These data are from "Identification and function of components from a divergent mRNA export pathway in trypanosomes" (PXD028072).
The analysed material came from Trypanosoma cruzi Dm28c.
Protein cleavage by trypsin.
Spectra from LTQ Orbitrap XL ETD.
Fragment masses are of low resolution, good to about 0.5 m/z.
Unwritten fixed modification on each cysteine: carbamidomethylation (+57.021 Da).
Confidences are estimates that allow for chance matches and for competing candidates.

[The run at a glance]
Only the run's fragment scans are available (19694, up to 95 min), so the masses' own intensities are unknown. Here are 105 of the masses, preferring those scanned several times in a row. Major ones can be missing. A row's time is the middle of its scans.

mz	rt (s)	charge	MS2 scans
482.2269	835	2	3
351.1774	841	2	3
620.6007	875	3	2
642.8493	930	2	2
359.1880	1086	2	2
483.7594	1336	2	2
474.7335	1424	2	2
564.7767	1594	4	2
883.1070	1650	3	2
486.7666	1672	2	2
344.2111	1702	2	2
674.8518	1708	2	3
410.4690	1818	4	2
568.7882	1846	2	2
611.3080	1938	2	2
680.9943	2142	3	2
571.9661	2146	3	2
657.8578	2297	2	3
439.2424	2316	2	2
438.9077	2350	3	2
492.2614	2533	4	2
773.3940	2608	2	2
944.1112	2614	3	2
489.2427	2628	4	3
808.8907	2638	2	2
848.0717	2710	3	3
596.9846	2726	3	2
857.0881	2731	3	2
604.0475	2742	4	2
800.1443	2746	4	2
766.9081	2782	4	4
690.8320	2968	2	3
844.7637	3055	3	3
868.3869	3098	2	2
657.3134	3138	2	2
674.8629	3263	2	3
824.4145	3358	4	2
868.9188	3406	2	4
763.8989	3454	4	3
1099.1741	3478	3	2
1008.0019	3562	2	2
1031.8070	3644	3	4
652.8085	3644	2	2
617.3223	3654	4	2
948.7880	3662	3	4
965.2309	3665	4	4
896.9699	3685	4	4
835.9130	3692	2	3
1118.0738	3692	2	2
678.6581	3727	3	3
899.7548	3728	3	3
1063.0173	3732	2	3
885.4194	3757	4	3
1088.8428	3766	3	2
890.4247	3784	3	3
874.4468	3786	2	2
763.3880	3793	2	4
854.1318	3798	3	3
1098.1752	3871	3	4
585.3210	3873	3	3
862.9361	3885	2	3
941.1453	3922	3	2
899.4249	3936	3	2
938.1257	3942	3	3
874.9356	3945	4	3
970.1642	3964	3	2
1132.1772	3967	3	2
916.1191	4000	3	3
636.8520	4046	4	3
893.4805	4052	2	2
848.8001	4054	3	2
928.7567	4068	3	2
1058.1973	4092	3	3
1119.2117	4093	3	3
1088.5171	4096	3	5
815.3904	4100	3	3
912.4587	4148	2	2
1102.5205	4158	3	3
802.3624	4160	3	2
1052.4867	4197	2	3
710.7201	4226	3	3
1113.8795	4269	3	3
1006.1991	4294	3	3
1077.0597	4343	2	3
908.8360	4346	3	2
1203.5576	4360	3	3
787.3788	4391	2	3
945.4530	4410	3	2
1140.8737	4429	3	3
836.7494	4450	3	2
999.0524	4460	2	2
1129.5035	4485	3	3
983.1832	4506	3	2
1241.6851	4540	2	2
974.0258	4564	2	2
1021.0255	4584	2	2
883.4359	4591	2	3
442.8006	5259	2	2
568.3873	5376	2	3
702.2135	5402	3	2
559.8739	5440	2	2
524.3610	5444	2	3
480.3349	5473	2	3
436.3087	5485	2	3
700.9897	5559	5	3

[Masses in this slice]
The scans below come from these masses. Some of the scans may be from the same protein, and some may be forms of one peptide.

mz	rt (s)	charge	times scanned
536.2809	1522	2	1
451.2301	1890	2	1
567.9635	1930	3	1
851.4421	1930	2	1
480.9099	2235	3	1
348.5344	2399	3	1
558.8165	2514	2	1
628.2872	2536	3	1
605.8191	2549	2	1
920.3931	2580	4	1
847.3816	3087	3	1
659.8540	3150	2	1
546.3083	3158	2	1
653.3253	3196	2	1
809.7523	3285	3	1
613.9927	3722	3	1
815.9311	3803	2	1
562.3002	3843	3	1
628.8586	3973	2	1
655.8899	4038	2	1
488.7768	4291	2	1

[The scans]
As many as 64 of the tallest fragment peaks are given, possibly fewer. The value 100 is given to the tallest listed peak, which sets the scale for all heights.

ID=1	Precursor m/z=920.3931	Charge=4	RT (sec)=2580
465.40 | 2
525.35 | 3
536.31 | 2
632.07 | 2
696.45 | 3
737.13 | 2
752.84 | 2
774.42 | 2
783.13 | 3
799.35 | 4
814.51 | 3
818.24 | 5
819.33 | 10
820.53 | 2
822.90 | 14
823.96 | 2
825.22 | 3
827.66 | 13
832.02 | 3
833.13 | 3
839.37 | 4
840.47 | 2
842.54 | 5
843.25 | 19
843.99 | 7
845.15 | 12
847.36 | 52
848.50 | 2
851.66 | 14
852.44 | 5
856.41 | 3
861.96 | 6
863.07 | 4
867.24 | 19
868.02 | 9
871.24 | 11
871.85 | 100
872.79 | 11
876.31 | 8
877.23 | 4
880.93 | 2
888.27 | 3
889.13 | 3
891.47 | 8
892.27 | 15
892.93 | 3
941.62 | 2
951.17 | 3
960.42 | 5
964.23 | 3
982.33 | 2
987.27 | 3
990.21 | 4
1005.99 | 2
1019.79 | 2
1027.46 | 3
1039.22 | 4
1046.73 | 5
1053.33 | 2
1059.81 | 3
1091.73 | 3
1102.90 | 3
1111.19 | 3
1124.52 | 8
Proposed sequence: no reliable match

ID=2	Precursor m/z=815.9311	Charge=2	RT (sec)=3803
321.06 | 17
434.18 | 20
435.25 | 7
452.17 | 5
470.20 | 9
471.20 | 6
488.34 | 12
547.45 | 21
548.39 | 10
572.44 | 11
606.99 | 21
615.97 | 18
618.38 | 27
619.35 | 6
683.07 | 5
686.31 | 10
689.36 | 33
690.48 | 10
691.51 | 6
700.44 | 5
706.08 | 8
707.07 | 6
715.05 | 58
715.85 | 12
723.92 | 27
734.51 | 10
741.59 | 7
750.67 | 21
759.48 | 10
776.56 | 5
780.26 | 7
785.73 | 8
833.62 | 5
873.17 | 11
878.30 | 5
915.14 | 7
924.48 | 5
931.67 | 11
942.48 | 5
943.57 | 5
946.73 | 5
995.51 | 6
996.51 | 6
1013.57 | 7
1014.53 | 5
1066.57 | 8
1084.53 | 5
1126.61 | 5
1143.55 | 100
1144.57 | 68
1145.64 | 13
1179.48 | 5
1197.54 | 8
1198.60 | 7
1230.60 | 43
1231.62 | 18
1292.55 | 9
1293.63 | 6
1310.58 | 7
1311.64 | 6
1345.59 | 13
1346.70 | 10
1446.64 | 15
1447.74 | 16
Proposed sequence: IATDSPDELAALLSSK - confident, 99%
What each peak is:
321.06,y3
434.18,y4
547.45,y5
618.38,y6
689.36,y7
931.67,y9
1143.55,y11
572.44,y11++
1230.60,y12
615.97,y12++
1345.59,y13
1446.64,y14
723.92,y14++
759.48,y15++
488.34,b5
700.44,b7
942.48,b9
1013.57,b10
1084.53,b11
1197.54,b12
1310.58,b13
1126.61,y11-NH3
606.99,y12-H2O++
715.05,y14-H2O++
470.20,b5-H2O
924.48,b9-H2O
995.51,b10-H2O
1179.48,b12-H2O
1292.55,b13-H2O
435.25,y4 iso1
548.39,y5 iso1
619.35,y6 iso1
690.48,y7 iso1
1014.53,b10 iso1
1144.57,y11 iso1
1198.60,b12 iso1
1231.62,y12 iso1
1311.64,b13 iso1
1346.70,y13 iso1
1447.74,y14 iso1

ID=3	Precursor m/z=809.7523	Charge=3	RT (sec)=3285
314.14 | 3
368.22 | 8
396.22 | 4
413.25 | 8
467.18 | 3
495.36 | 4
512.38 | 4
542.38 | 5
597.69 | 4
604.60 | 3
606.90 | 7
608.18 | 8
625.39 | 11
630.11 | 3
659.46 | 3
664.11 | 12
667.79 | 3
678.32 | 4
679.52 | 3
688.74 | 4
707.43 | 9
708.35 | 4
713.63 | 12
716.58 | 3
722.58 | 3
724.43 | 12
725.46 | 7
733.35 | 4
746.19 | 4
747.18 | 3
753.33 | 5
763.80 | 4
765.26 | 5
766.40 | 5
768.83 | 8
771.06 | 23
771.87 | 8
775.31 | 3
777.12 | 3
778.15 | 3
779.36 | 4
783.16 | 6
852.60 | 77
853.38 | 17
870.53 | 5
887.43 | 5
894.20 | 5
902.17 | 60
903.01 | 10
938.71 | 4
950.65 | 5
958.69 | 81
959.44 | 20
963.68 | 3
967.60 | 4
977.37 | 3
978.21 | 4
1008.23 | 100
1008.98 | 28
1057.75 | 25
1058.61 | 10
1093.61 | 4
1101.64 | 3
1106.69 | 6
Proposed sequence: GANAVVLVYDVNEPQTFHGLQR - confident, 99%
What each peak is:
713.63,y12++
771.06,y13++
852.60,y14++
902.17,y15++
958.69,y16++
1008.23,y17++
1057.75,y18++
314.14,b4
413.25,b5
512.38,b6
625.39,b7
724.43,b8
887.43,b9
1101.64,b11
978.21,b18++
396.22,b5-NH3
707.43,b8-NH3
870.53,b9-NH3
664.11,y11++ or b13-H2O++
708.35,b8-NH3 iso1
725.46,b8 iso1

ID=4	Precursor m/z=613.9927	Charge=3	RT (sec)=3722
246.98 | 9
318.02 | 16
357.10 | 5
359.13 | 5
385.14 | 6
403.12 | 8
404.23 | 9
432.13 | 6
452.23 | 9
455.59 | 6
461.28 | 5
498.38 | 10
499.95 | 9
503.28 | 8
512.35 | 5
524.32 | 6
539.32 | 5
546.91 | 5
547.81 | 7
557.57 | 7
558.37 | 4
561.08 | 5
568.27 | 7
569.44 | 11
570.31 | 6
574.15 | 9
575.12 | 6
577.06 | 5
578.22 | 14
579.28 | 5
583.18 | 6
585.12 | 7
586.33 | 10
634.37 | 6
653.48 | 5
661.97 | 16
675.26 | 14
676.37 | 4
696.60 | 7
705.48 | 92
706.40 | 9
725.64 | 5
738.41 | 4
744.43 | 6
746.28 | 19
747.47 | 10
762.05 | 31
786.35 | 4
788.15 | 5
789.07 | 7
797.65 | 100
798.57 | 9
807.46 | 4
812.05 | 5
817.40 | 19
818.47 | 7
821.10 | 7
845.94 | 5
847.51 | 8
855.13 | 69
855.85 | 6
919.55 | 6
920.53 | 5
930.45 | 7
Proposed sequence: MDALSLAHALAANETLAK - confident, 99%
What each peak is:
432.13,y4
675.26,y6
746.28,y7
817.40,y8
930.45,y9
661.97,y13++
705.48,y14++
762.05,y15++
797.65,y16++
855.13,y17++
246.98,b2
318.02,b3
512.35,b10++
547.81,b11++
583.18,b12++
847.51,b17++
574.15,b12-H2O++
403.12,a4
676.37,y6 iso1
747.47,y7 iso1
818.47,y8 iso1

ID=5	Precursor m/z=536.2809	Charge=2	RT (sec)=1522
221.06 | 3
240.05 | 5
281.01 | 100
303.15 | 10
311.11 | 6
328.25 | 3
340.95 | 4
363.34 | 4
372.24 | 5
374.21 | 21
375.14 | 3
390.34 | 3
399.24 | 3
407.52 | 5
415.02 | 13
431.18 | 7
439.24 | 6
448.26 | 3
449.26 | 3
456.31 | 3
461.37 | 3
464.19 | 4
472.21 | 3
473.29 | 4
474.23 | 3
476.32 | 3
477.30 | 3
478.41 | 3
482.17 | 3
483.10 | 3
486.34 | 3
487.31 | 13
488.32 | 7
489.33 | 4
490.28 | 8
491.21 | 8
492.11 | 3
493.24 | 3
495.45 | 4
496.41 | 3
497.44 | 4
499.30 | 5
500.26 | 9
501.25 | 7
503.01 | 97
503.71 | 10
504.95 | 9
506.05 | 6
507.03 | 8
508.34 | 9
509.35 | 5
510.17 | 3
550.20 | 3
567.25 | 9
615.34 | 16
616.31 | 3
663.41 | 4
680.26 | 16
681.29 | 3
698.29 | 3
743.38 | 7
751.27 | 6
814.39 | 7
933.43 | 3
Proposed sequence: EQAQQLAQR - confident, 99%
What each peak is:
303.15,y2
374.21,y3
487.31,y4
615.34,y5
743.38,y6
814.39,y7
698.29,b6
240.05,b2-H2O
311.11,b3-H2O
439.24,b4-H2O
567.25,b5-H2O
680.26,b6-H2O
751.27,b7-H2O
375.14,y3 iso1
616.31,y5 iso1

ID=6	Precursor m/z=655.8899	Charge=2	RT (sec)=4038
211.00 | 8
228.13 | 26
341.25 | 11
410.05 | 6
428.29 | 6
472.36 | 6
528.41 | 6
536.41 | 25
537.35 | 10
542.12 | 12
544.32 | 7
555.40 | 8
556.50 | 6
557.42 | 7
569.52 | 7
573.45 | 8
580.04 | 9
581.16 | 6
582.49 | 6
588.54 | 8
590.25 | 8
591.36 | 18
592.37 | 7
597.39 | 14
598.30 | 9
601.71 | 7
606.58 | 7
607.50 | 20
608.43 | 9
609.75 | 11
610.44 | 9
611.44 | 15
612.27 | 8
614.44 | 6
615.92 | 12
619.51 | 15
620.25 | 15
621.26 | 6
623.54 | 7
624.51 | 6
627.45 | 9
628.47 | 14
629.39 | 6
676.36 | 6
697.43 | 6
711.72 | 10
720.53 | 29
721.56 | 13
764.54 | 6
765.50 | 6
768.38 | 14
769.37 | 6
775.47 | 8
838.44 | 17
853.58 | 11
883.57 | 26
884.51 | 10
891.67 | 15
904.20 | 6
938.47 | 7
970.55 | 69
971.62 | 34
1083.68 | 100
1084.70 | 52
Proposed sequence: VQISYLAYLLK - confident, 99%
What each peak is:
536.41,y4
607.50,y5
720.53,y6
883.57,y7
970.55,y8
1083.68,y9
606.58,y10++
228.13,b2
341.25,b3
428.29,b4
591.36,b5
775.47,b7
938.47,b8
597.39,y10-H2O++
537.35,y4 iso1
592.37,b5 iso1
608.43,y5 iso1
721.56,y6 iso1
884.51,y7 iso1
971.62,y8 iso1
1084.70,y9 iso1

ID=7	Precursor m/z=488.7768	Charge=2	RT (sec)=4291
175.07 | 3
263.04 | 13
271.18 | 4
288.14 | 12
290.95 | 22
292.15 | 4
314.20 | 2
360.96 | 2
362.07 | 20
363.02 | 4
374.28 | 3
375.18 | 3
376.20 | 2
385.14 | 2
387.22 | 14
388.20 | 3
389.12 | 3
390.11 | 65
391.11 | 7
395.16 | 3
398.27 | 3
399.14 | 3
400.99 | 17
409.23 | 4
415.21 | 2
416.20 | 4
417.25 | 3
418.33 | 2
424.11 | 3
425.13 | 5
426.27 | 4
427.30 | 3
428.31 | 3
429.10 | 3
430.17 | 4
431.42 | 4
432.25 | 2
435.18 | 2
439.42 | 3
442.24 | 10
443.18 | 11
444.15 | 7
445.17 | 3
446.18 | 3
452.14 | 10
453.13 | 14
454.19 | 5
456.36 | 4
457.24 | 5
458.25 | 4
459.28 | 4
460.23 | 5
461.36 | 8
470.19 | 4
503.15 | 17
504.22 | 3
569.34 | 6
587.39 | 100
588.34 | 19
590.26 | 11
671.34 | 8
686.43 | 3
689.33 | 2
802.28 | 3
Proposed sequence: [Acetyl]-FAELSVLR - fairly confident, 90%
What each peak is:
175.07,y1
288.14,y2
387.22,y3
587.39,y5
390.11,b3
503.15,b4
590.26,b5
689.33,b6
457.24,y4-NH3
569.34,y5-H2O
671.34,b6-H2O
362.07,a3
388.20,y3 iso1
391.11,b3 iso1
504.22,b4 iso1
588.34,y5 iso1

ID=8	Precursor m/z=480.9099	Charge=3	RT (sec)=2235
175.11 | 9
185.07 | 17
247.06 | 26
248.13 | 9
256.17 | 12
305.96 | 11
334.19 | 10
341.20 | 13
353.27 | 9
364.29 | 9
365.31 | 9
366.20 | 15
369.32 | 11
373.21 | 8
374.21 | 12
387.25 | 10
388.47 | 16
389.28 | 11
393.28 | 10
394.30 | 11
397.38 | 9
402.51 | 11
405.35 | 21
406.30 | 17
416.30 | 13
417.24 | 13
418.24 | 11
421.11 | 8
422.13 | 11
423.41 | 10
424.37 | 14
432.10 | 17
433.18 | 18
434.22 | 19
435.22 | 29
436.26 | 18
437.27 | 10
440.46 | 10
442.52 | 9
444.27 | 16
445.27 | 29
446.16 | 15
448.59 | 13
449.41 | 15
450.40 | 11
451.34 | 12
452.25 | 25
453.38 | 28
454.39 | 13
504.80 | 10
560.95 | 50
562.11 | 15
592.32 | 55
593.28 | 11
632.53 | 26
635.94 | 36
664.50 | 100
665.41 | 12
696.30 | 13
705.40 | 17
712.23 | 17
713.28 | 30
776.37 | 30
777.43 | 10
Proposed sequence: not identified

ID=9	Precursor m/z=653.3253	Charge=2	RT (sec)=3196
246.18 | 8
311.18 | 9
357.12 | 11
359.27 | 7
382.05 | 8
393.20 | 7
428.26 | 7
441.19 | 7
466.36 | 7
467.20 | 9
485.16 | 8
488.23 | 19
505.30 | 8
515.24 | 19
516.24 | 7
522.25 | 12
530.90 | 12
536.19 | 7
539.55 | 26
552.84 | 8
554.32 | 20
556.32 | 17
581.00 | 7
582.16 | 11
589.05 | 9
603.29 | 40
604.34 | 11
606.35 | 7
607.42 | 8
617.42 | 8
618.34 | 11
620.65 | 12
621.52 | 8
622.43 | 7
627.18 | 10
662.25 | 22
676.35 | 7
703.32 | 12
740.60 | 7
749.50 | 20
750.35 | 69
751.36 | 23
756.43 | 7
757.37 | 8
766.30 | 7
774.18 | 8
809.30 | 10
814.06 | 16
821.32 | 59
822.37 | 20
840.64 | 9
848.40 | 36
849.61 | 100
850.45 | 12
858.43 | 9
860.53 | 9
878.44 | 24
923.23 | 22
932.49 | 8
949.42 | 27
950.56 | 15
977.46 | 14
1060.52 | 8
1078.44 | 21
Proposed sequence: AGVEQAFDELAR - confident, 99%
What each peak is:
246.18,y2
359.27,y3
488.23,y4
603.29,y5
750.35,y6
821.32,y7
949.42,y8
1078.44,y9
357.12,b4
485.16,b5
556.32,b6
703.32,b7
932.49,y8-NH3
466.36,y8-H2O++
467.20,b5-H2O
604.34,y5 iso1
751.36,y6 iso1
822.37,y7 iso1
950.56,y8 iso1

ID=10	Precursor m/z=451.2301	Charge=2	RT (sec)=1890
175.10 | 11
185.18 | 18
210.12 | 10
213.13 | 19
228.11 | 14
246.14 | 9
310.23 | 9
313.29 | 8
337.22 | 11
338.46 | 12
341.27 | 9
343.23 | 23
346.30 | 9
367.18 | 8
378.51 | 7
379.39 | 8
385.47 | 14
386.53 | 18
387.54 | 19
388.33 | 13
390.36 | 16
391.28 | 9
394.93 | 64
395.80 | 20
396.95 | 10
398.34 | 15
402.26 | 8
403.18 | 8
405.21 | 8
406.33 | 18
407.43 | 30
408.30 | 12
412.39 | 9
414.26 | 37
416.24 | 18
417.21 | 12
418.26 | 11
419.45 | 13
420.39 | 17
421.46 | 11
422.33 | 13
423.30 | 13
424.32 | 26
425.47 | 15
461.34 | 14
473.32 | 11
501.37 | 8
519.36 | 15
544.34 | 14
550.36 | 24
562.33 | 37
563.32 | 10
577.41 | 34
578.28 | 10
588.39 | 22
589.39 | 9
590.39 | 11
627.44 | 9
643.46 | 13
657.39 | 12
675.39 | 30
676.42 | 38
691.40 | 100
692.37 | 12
Proposed sequence: unknown

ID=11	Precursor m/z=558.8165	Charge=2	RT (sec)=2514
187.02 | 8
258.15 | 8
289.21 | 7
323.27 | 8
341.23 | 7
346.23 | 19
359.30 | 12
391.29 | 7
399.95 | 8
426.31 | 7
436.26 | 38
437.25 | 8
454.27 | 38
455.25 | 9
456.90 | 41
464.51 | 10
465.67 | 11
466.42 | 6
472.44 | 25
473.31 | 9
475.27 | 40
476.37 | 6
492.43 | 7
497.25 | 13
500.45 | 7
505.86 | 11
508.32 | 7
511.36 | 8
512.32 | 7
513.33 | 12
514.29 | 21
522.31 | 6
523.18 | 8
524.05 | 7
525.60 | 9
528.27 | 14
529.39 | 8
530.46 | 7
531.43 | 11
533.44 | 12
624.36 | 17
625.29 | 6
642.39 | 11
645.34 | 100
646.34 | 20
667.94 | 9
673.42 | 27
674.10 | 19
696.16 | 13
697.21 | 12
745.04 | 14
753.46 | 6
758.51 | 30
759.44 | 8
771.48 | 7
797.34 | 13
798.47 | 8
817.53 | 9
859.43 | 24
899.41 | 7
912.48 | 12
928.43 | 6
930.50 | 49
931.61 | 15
Proposed sequence: SVATLVAEGAAK - confident, 99%
What each peak is:
289.21,y3
346.23,y4
475.27,y5
645.34,y7
323.27,y7++
758.51,y8
859.43,y9
930.50,y10
187.02,b2
258.15,b3
359.30,b4
642.39,b7
771.48,b8
899.41,b10
528.27,y6-H2O
456.90,y10-H2O++
341.23,b4-H2O
454.27,b5-H2O
624.36,b7-H2O
753.46,b8-H2O
455.25,b5-H2O iso1
476.37,y5 iso1
625.29,b7-H2O iso1
646.34,y7 iso1
759.44,y8 iso1
931.61,y10 iso1

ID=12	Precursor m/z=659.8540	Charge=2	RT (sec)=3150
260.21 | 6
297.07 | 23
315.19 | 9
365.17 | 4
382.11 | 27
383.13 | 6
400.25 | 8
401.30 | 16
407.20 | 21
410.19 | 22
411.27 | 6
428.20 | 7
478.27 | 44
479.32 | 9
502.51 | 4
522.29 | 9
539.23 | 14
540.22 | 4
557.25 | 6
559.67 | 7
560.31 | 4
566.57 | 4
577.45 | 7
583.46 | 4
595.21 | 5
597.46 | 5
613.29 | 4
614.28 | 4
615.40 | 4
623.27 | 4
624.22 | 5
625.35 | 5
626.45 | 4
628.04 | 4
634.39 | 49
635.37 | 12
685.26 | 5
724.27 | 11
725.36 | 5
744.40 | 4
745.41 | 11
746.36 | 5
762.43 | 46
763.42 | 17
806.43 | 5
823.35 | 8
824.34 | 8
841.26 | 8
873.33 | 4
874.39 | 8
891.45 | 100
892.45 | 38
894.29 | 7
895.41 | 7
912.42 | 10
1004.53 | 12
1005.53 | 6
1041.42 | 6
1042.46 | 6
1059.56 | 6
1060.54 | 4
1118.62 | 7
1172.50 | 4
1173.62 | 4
Proposed sequence: EANIEQGVAFLK - confident, 99%
What each peak is:
260.21,y2
407.20,y3
478.27,y4
577.45,y5
634.39,y6
762.43,y7
382.11,y7++
891.45,y8
1004.53,y9
1118.62,y10
315.19,b3
428.20,b4
557.25,b5
685.26,b6
841.26,b8
912.42,b9
1059.56,b10
1172.50,b11
744.40,y7-H2O
745.41,y7-NH3
874.39,y8-NH3
297.07,b3-H2O
410.19,b4-H2O
539.23,b5-H2O
724.27,b7-H2O
823.35,b8-H2O
824.34,b8-NH3
1041.42,b10-H2O
1042.46,b10-NH3
400.25,a4
479.32,y4 iso1
635.37,y6 iso1
746.36,y7-NH3 iso1
763.42,y7 iso1
892.45,y8 iso1
1005.53,y9 iso1
1060.54,b10 iso1
1173.62,b11 iso1

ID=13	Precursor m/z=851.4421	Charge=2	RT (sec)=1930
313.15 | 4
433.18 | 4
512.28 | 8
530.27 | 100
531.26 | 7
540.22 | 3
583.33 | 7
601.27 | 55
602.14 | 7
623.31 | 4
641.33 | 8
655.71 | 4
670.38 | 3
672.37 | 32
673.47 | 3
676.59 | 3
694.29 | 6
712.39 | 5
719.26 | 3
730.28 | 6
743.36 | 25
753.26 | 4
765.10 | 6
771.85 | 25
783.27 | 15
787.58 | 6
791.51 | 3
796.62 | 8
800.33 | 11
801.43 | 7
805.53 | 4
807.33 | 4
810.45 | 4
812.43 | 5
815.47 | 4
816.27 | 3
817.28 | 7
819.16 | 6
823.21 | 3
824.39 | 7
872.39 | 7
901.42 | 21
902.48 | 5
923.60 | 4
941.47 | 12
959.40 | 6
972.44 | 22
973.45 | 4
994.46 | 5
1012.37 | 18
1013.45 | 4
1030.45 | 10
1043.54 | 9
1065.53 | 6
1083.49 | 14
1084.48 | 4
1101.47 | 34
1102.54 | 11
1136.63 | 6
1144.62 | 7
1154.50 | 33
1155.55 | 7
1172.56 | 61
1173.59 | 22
Proposed sequence: AAAAATTTAAASAAAPTNAK - confident, 99%
What each peak is:
433.18,y4
530.27,y5
601.27,y6
672.37,y7
743.36,y8
901.42,y10
972.44,y11
1043.54,y12
623.31,y14++
730.28,b9
872.39,b11
959.40,b12
1030.45,b13
1101.47,b14
1172.56,b15
512.28,y5-H2O
583.33,y6-H2O
812.43,y9-H2O
540.22,b7-H2O
641.33,b8-H2O
712.39,b9-H2O
783.27,b10-H2O
941.47,b12-H2O
1012.37,b13-H2O
1083.49,b14-H2O
1154.50,b15-H2O
531.26,y5 iso1
602.14,y6 iso1
673.47,y7 iso1
902.48,y10 iso1
973.45,y11 iso1
1013.45,b13-H2O iso1
1084.48,b14-H2O iso1
1102.54,b14 iso1
1155.55,b15-H2O iso1
1173.59,b15 iso1

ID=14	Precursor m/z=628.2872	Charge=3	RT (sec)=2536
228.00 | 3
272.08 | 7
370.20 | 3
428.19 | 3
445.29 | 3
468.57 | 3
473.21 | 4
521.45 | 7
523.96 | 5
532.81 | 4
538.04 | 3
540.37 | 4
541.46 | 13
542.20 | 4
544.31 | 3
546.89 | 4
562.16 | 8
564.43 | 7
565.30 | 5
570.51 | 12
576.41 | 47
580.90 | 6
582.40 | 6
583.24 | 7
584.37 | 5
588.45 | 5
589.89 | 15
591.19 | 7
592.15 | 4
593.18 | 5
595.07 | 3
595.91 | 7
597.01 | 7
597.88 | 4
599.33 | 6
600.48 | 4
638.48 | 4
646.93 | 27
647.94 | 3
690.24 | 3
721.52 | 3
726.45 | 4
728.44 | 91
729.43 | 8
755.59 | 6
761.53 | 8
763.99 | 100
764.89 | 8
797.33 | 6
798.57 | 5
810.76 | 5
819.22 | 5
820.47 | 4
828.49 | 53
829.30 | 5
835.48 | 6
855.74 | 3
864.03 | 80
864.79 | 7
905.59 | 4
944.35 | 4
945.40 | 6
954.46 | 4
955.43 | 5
Proposed sequence: GVAEAYNNQDTHFFNR - confident, 99%
What each peak is:
583.24,y4
589.89,y9++
646.93,y10++
728.44,y11++
763.99,y12++
828.49,y13++
864.03,y14++
576.41,y14+++
228.00,b3
428.19,b5
591.19,b6

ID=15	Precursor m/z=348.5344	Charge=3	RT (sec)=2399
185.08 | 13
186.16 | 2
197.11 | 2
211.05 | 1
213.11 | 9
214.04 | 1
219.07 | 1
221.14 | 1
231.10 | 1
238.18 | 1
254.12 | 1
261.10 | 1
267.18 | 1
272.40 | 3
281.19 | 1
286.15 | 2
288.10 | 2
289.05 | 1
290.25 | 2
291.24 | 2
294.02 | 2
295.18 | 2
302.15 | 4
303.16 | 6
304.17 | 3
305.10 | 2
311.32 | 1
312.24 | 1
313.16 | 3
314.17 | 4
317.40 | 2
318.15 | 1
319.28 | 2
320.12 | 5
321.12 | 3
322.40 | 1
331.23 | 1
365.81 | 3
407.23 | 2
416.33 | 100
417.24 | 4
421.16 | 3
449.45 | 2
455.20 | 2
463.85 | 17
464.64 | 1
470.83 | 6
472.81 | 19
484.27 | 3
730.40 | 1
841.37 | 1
Proposed sequence: VLTGELHFK - confident, 98%
What each peak is:
365.81,y6++
416.33,y7++
472.81,y8++
213.11,b2
314.17,b3
449.45,b8++
407.23,y7-H2O++
463.85,y8-H2O++
185.08,a2

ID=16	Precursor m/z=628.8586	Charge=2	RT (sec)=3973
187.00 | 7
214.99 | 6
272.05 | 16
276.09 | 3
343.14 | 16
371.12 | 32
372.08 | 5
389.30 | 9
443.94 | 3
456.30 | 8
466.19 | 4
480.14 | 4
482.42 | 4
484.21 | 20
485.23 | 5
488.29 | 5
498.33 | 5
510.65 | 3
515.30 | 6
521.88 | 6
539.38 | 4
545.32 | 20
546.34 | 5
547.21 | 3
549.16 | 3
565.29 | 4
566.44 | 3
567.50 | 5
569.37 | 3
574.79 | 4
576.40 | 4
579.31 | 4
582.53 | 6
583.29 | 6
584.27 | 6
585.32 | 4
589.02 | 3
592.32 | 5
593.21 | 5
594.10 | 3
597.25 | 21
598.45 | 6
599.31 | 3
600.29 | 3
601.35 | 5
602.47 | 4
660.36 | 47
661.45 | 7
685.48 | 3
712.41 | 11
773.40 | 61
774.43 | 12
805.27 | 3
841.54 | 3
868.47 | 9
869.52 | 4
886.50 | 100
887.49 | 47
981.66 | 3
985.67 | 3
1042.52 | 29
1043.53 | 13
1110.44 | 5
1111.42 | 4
Proposed sequence: DVGVLLDGVLEK - confident, 99%
What each peak is:
276.09,y2
389.30,y3
488.29,y4
545.32,y5
660.36,y6
773.40,y7
886.50,y8
985.67,y9
1042.52,y10
521.88,y10++
214.99,b2
272.05,b3
371.12,b4
484.21,b5
597.25,b6
712.41,b7
868.47,b9
981.66,b10
466.19,b5-H2O
579.31,b6-H2O
187.00,a2
343.14,a4
456.30,a5
569.37,a6
485.23,b5 iso1
546.34,y5 iso1
598.45,b6 iso1
661.45,y6 iso1
774.43,y7 iso1
887.49,y8 iso1
1043.53,y10 iso1

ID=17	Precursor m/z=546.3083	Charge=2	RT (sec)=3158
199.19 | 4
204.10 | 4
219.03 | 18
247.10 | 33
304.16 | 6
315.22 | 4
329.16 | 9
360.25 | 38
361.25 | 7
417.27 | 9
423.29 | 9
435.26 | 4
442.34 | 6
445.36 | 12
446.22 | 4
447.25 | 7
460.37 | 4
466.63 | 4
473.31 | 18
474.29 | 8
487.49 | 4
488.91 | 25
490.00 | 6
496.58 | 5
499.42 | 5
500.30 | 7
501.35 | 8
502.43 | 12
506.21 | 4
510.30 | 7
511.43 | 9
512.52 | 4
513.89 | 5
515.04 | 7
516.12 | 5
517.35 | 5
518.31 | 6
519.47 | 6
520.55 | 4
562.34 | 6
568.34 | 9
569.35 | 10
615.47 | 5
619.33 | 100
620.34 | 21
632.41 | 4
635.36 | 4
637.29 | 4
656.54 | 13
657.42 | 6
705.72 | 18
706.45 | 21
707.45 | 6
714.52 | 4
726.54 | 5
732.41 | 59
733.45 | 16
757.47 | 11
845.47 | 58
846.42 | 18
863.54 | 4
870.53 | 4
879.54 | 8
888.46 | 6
Proposed sequence: VFLLGDSGVGK - confident, 99%
What each peak is:
204.10,y2
447.25,y5
562.34,y6
619.33,y7
732.41,y8
845.47,y9
423.29,y9++
247.10,b2
473.31,b4
888.46,b9
870.53,b9-H2O
219.03,a2
445.36,a4
360.25,y4 or b3
474.29,b4 iso1
620.34,y7 iso1
733.45,y8 iso1
846.42,y9 iso1

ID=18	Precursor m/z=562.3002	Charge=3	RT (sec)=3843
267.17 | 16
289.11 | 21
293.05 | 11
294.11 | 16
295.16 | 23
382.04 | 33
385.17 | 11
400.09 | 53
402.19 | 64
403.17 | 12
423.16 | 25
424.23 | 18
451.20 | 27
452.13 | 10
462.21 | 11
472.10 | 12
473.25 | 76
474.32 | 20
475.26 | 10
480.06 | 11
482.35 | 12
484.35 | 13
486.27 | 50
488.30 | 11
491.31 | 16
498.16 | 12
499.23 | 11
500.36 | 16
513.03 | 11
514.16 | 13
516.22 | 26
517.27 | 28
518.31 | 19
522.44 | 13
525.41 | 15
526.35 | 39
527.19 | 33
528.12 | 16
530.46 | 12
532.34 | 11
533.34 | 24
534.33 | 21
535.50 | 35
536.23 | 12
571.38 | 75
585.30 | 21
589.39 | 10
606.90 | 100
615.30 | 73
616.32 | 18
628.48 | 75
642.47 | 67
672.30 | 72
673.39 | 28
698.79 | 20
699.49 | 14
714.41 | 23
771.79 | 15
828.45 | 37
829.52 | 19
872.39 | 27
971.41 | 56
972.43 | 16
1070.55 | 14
Proposed sequence: AAAEEISAEVVAAALNR - confident, 99%
What each peak is:
289.11,y2
402.19,y3
473.25,y4
615.30,y6
714.41,y7
771.79,y15++
585.30,b6
672.30,b7
872.39,b9
971.41,b10
486.27,b10++
1070.55,b11
535.50,b11++
571.38,b12++
606.90,b13++
642.47,b14++
698.79,b15++
385.17,y3-NH3
526.35,y5-H2O
472.10,b5 or y9++
403.17,y3 iso1
474.32,y4 iso1
616.32,y6 iso1
673.39,b7 iso1
972.43,b10 iso1

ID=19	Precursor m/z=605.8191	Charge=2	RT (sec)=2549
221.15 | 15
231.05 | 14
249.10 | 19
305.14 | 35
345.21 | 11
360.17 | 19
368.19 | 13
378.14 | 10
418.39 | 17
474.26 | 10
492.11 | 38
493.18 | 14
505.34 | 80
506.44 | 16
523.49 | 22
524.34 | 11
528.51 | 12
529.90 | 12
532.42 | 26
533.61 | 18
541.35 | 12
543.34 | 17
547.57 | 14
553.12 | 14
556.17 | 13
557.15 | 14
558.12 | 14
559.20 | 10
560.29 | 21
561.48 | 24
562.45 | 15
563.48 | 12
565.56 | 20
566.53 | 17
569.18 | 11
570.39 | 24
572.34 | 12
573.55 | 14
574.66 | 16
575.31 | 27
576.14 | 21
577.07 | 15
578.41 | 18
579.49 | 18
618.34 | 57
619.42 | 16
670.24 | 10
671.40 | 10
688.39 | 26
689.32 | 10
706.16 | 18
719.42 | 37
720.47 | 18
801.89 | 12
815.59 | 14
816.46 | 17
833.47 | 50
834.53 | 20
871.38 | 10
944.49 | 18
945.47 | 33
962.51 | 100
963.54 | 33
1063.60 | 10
Proposed sequence: FTENTISITGK - confident, 99%
What each peak is:
305.14,y3
418.39,y4
505.34,y5
618.34,y6
719.42,y7
833.47,y8
962.51,y9
1063.60,y10
532.42,y10++
249.10,b2
378.14,b3
492.11,b4
816.46,y8-NH3
944.49,y9-H2O
945.47,y9-NH3
231.05,b2-H2O
360.17,b3-H2O
474.26,b4-H2O
575.31,b5-H2O
688.39,b6-H2O
221.15,a2
493.18,b4 iso1
506.44,y5 iso1
619.42,y6 iso1
720.47,y7 iso1
834.53,y8 iso1
963.54,y9 iso1

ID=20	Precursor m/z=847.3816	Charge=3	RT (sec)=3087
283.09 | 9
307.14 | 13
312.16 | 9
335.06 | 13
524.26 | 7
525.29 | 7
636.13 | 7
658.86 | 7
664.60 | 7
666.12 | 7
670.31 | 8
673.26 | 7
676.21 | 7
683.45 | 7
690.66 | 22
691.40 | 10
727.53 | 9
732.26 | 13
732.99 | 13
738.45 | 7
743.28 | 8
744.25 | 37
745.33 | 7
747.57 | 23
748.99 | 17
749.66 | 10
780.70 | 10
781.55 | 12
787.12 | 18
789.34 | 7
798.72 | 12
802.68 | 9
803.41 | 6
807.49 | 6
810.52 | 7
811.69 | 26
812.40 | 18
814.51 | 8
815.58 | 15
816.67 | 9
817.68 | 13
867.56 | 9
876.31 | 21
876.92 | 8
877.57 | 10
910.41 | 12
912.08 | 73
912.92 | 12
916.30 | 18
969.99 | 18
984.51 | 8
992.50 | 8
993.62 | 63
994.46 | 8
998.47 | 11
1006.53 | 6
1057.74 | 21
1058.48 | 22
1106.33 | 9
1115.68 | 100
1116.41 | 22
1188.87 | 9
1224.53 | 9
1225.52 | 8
Proposed sequence: YFDEYAEEIRPGCPTYDSISK - confident, 99%
What each peak is:
910.41,y8
1224.53,y11
747.57,y13++
876.31,y15++
912.08,y16++
993.62,y17++
1058.48,y18++
1115.68,y19++
744.25,y19+++
789.34,b6
658.86,b10++
283.09,a2
1225.52,y11 iso1

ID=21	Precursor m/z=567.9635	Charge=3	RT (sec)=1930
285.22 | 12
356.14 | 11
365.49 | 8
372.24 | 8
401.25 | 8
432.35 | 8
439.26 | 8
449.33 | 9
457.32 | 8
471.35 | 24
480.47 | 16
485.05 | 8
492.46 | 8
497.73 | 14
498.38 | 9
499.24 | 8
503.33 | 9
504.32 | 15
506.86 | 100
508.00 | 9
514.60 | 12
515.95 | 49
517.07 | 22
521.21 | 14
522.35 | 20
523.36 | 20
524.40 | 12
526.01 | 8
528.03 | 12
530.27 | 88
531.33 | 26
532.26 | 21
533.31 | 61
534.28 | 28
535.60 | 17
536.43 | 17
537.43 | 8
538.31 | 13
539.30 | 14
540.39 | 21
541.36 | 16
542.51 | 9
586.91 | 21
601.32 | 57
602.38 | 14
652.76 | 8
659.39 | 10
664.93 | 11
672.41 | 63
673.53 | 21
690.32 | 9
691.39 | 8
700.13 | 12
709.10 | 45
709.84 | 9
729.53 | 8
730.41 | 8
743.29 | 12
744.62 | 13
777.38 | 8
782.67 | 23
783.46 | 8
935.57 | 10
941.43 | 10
Same neutral mass as scan 13, at another charge and at about the same time. Shared peaks include that scan's b9, y5, y6 and y7.
Proposed sequence: AAAAATTTAAASAAAPTNAK - confident, 99%
What each peak is:
530.27,y5
601.32,y6
672.41,y7
522.35,y12++
709.10,y16++
285.22,b4
356.14,b5
457.32,b6
659.39,b8
730.41,b9
401.25,b10++
480.47,b12++
515.95,b13++
586.91,b15++
439.26,b6-H2O
506.86,b13-H2O++
743.29,y8 or b18++
531.33,y5 iso1
602.38,y6 iso1
673.53,y7 iso1

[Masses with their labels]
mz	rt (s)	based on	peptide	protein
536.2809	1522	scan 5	EQAQQLAQR	Small GTP-binding protein Rab18 (V5D027)
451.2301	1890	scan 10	unknown	-
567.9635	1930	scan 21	AAAAATTTAAASAAAPTNAK	Uncharacterized protein (A0A2V2X438)
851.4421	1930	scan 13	AAAAATTTAAASAAAPTNAK	Uncharacterized protein (A0A2V2X438)
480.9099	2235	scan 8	unknown	-
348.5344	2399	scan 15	VLTGELHFK	Uncharacterized protein (A0A2V2X438)
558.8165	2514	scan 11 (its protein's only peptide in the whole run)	SVATLVAEGAAK	Large ribosomal subunit protein P2-B (P26795) (rests on one peptide)
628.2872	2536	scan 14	GVAEAYNNQDTHFFNR	Probable 26S proteasome regulatory subunit rpn-6.2 (A0A2V2VBM9)
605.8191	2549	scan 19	FTENTISITGK	CS domain-containing protein (V5BCP6)
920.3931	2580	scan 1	unknown	-
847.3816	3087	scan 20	YFDEYAEEIRPGCPTYDSISK	Nitrilase (V5B8Z7)
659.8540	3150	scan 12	EANIEQGVAFLK	Uncharacterized protein (A0A2V2X438)
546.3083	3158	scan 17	VFLLGDSGVGK	Small GTP-binding protein Rab18 (V5D027)
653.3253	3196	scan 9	AGVEQAFDELAR	Small GTP-binding protein Rab18 (V5D027)
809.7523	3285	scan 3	GANAVVLVYDVNEPQTFHGLQR	Small GTP-binding protein Rab18 (V5D027)
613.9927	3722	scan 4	MDALSLAHALAANETLAK	SCD domain-containing protein (V5DKY5)
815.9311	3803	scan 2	IATDSPDELAALLSSK	Probable 26S proteasome regulatory subunit rpn-6.2 (A0A2V2VBM9)
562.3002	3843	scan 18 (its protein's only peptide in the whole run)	AAAEEISAEVVAAALNR	Uncharacterized protein (V5BU44) (rests on one peptide)
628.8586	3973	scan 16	DVGVLLDGVLEK	SCD domain-containing protein (V5DKY5)
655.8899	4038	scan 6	VQISYLAYLLK	Probable 26S proteasome regulatory subunit rpn-6.2 (A0A2V2VBM9)
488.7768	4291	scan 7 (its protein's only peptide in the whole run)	[Acetyl]-FAELSVLR	Aldehyde dehydrogenase (V5DQM2) (rests on one peptide)

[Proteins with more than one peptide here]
- Scans 2, 6 and 14: 3 peptides of Probable 26S proteasome regulatory subunit rpn-6.2 (C4B63_34g309, A0A2V2VBM9). These scans cover residues 275-290, 305-320 and 362-372 of its 526 residues.
- Scans 3, 5, 9 and 17: 4 peptides of Small GTP-binding protein Rab18 (TCDM_11609, V5D027). These scans cover residues 11-21, 85-106, 153-161 and 175-186 of its 218 residues.
- Scans 4 and 16: 2 peptides of SCD domain-containing protein (TCDM_03197, V5DKY5). These scans cover residues 526-537 and 952-969 of its 1151 residues.
- Scans 12, 13, 15 and 21: 3 peptides of Uncharacterized protein (C3747_33g219, A0A2V2X438). These scans cover residues 10-29, 36-44 and 115-126 of its 163 residues.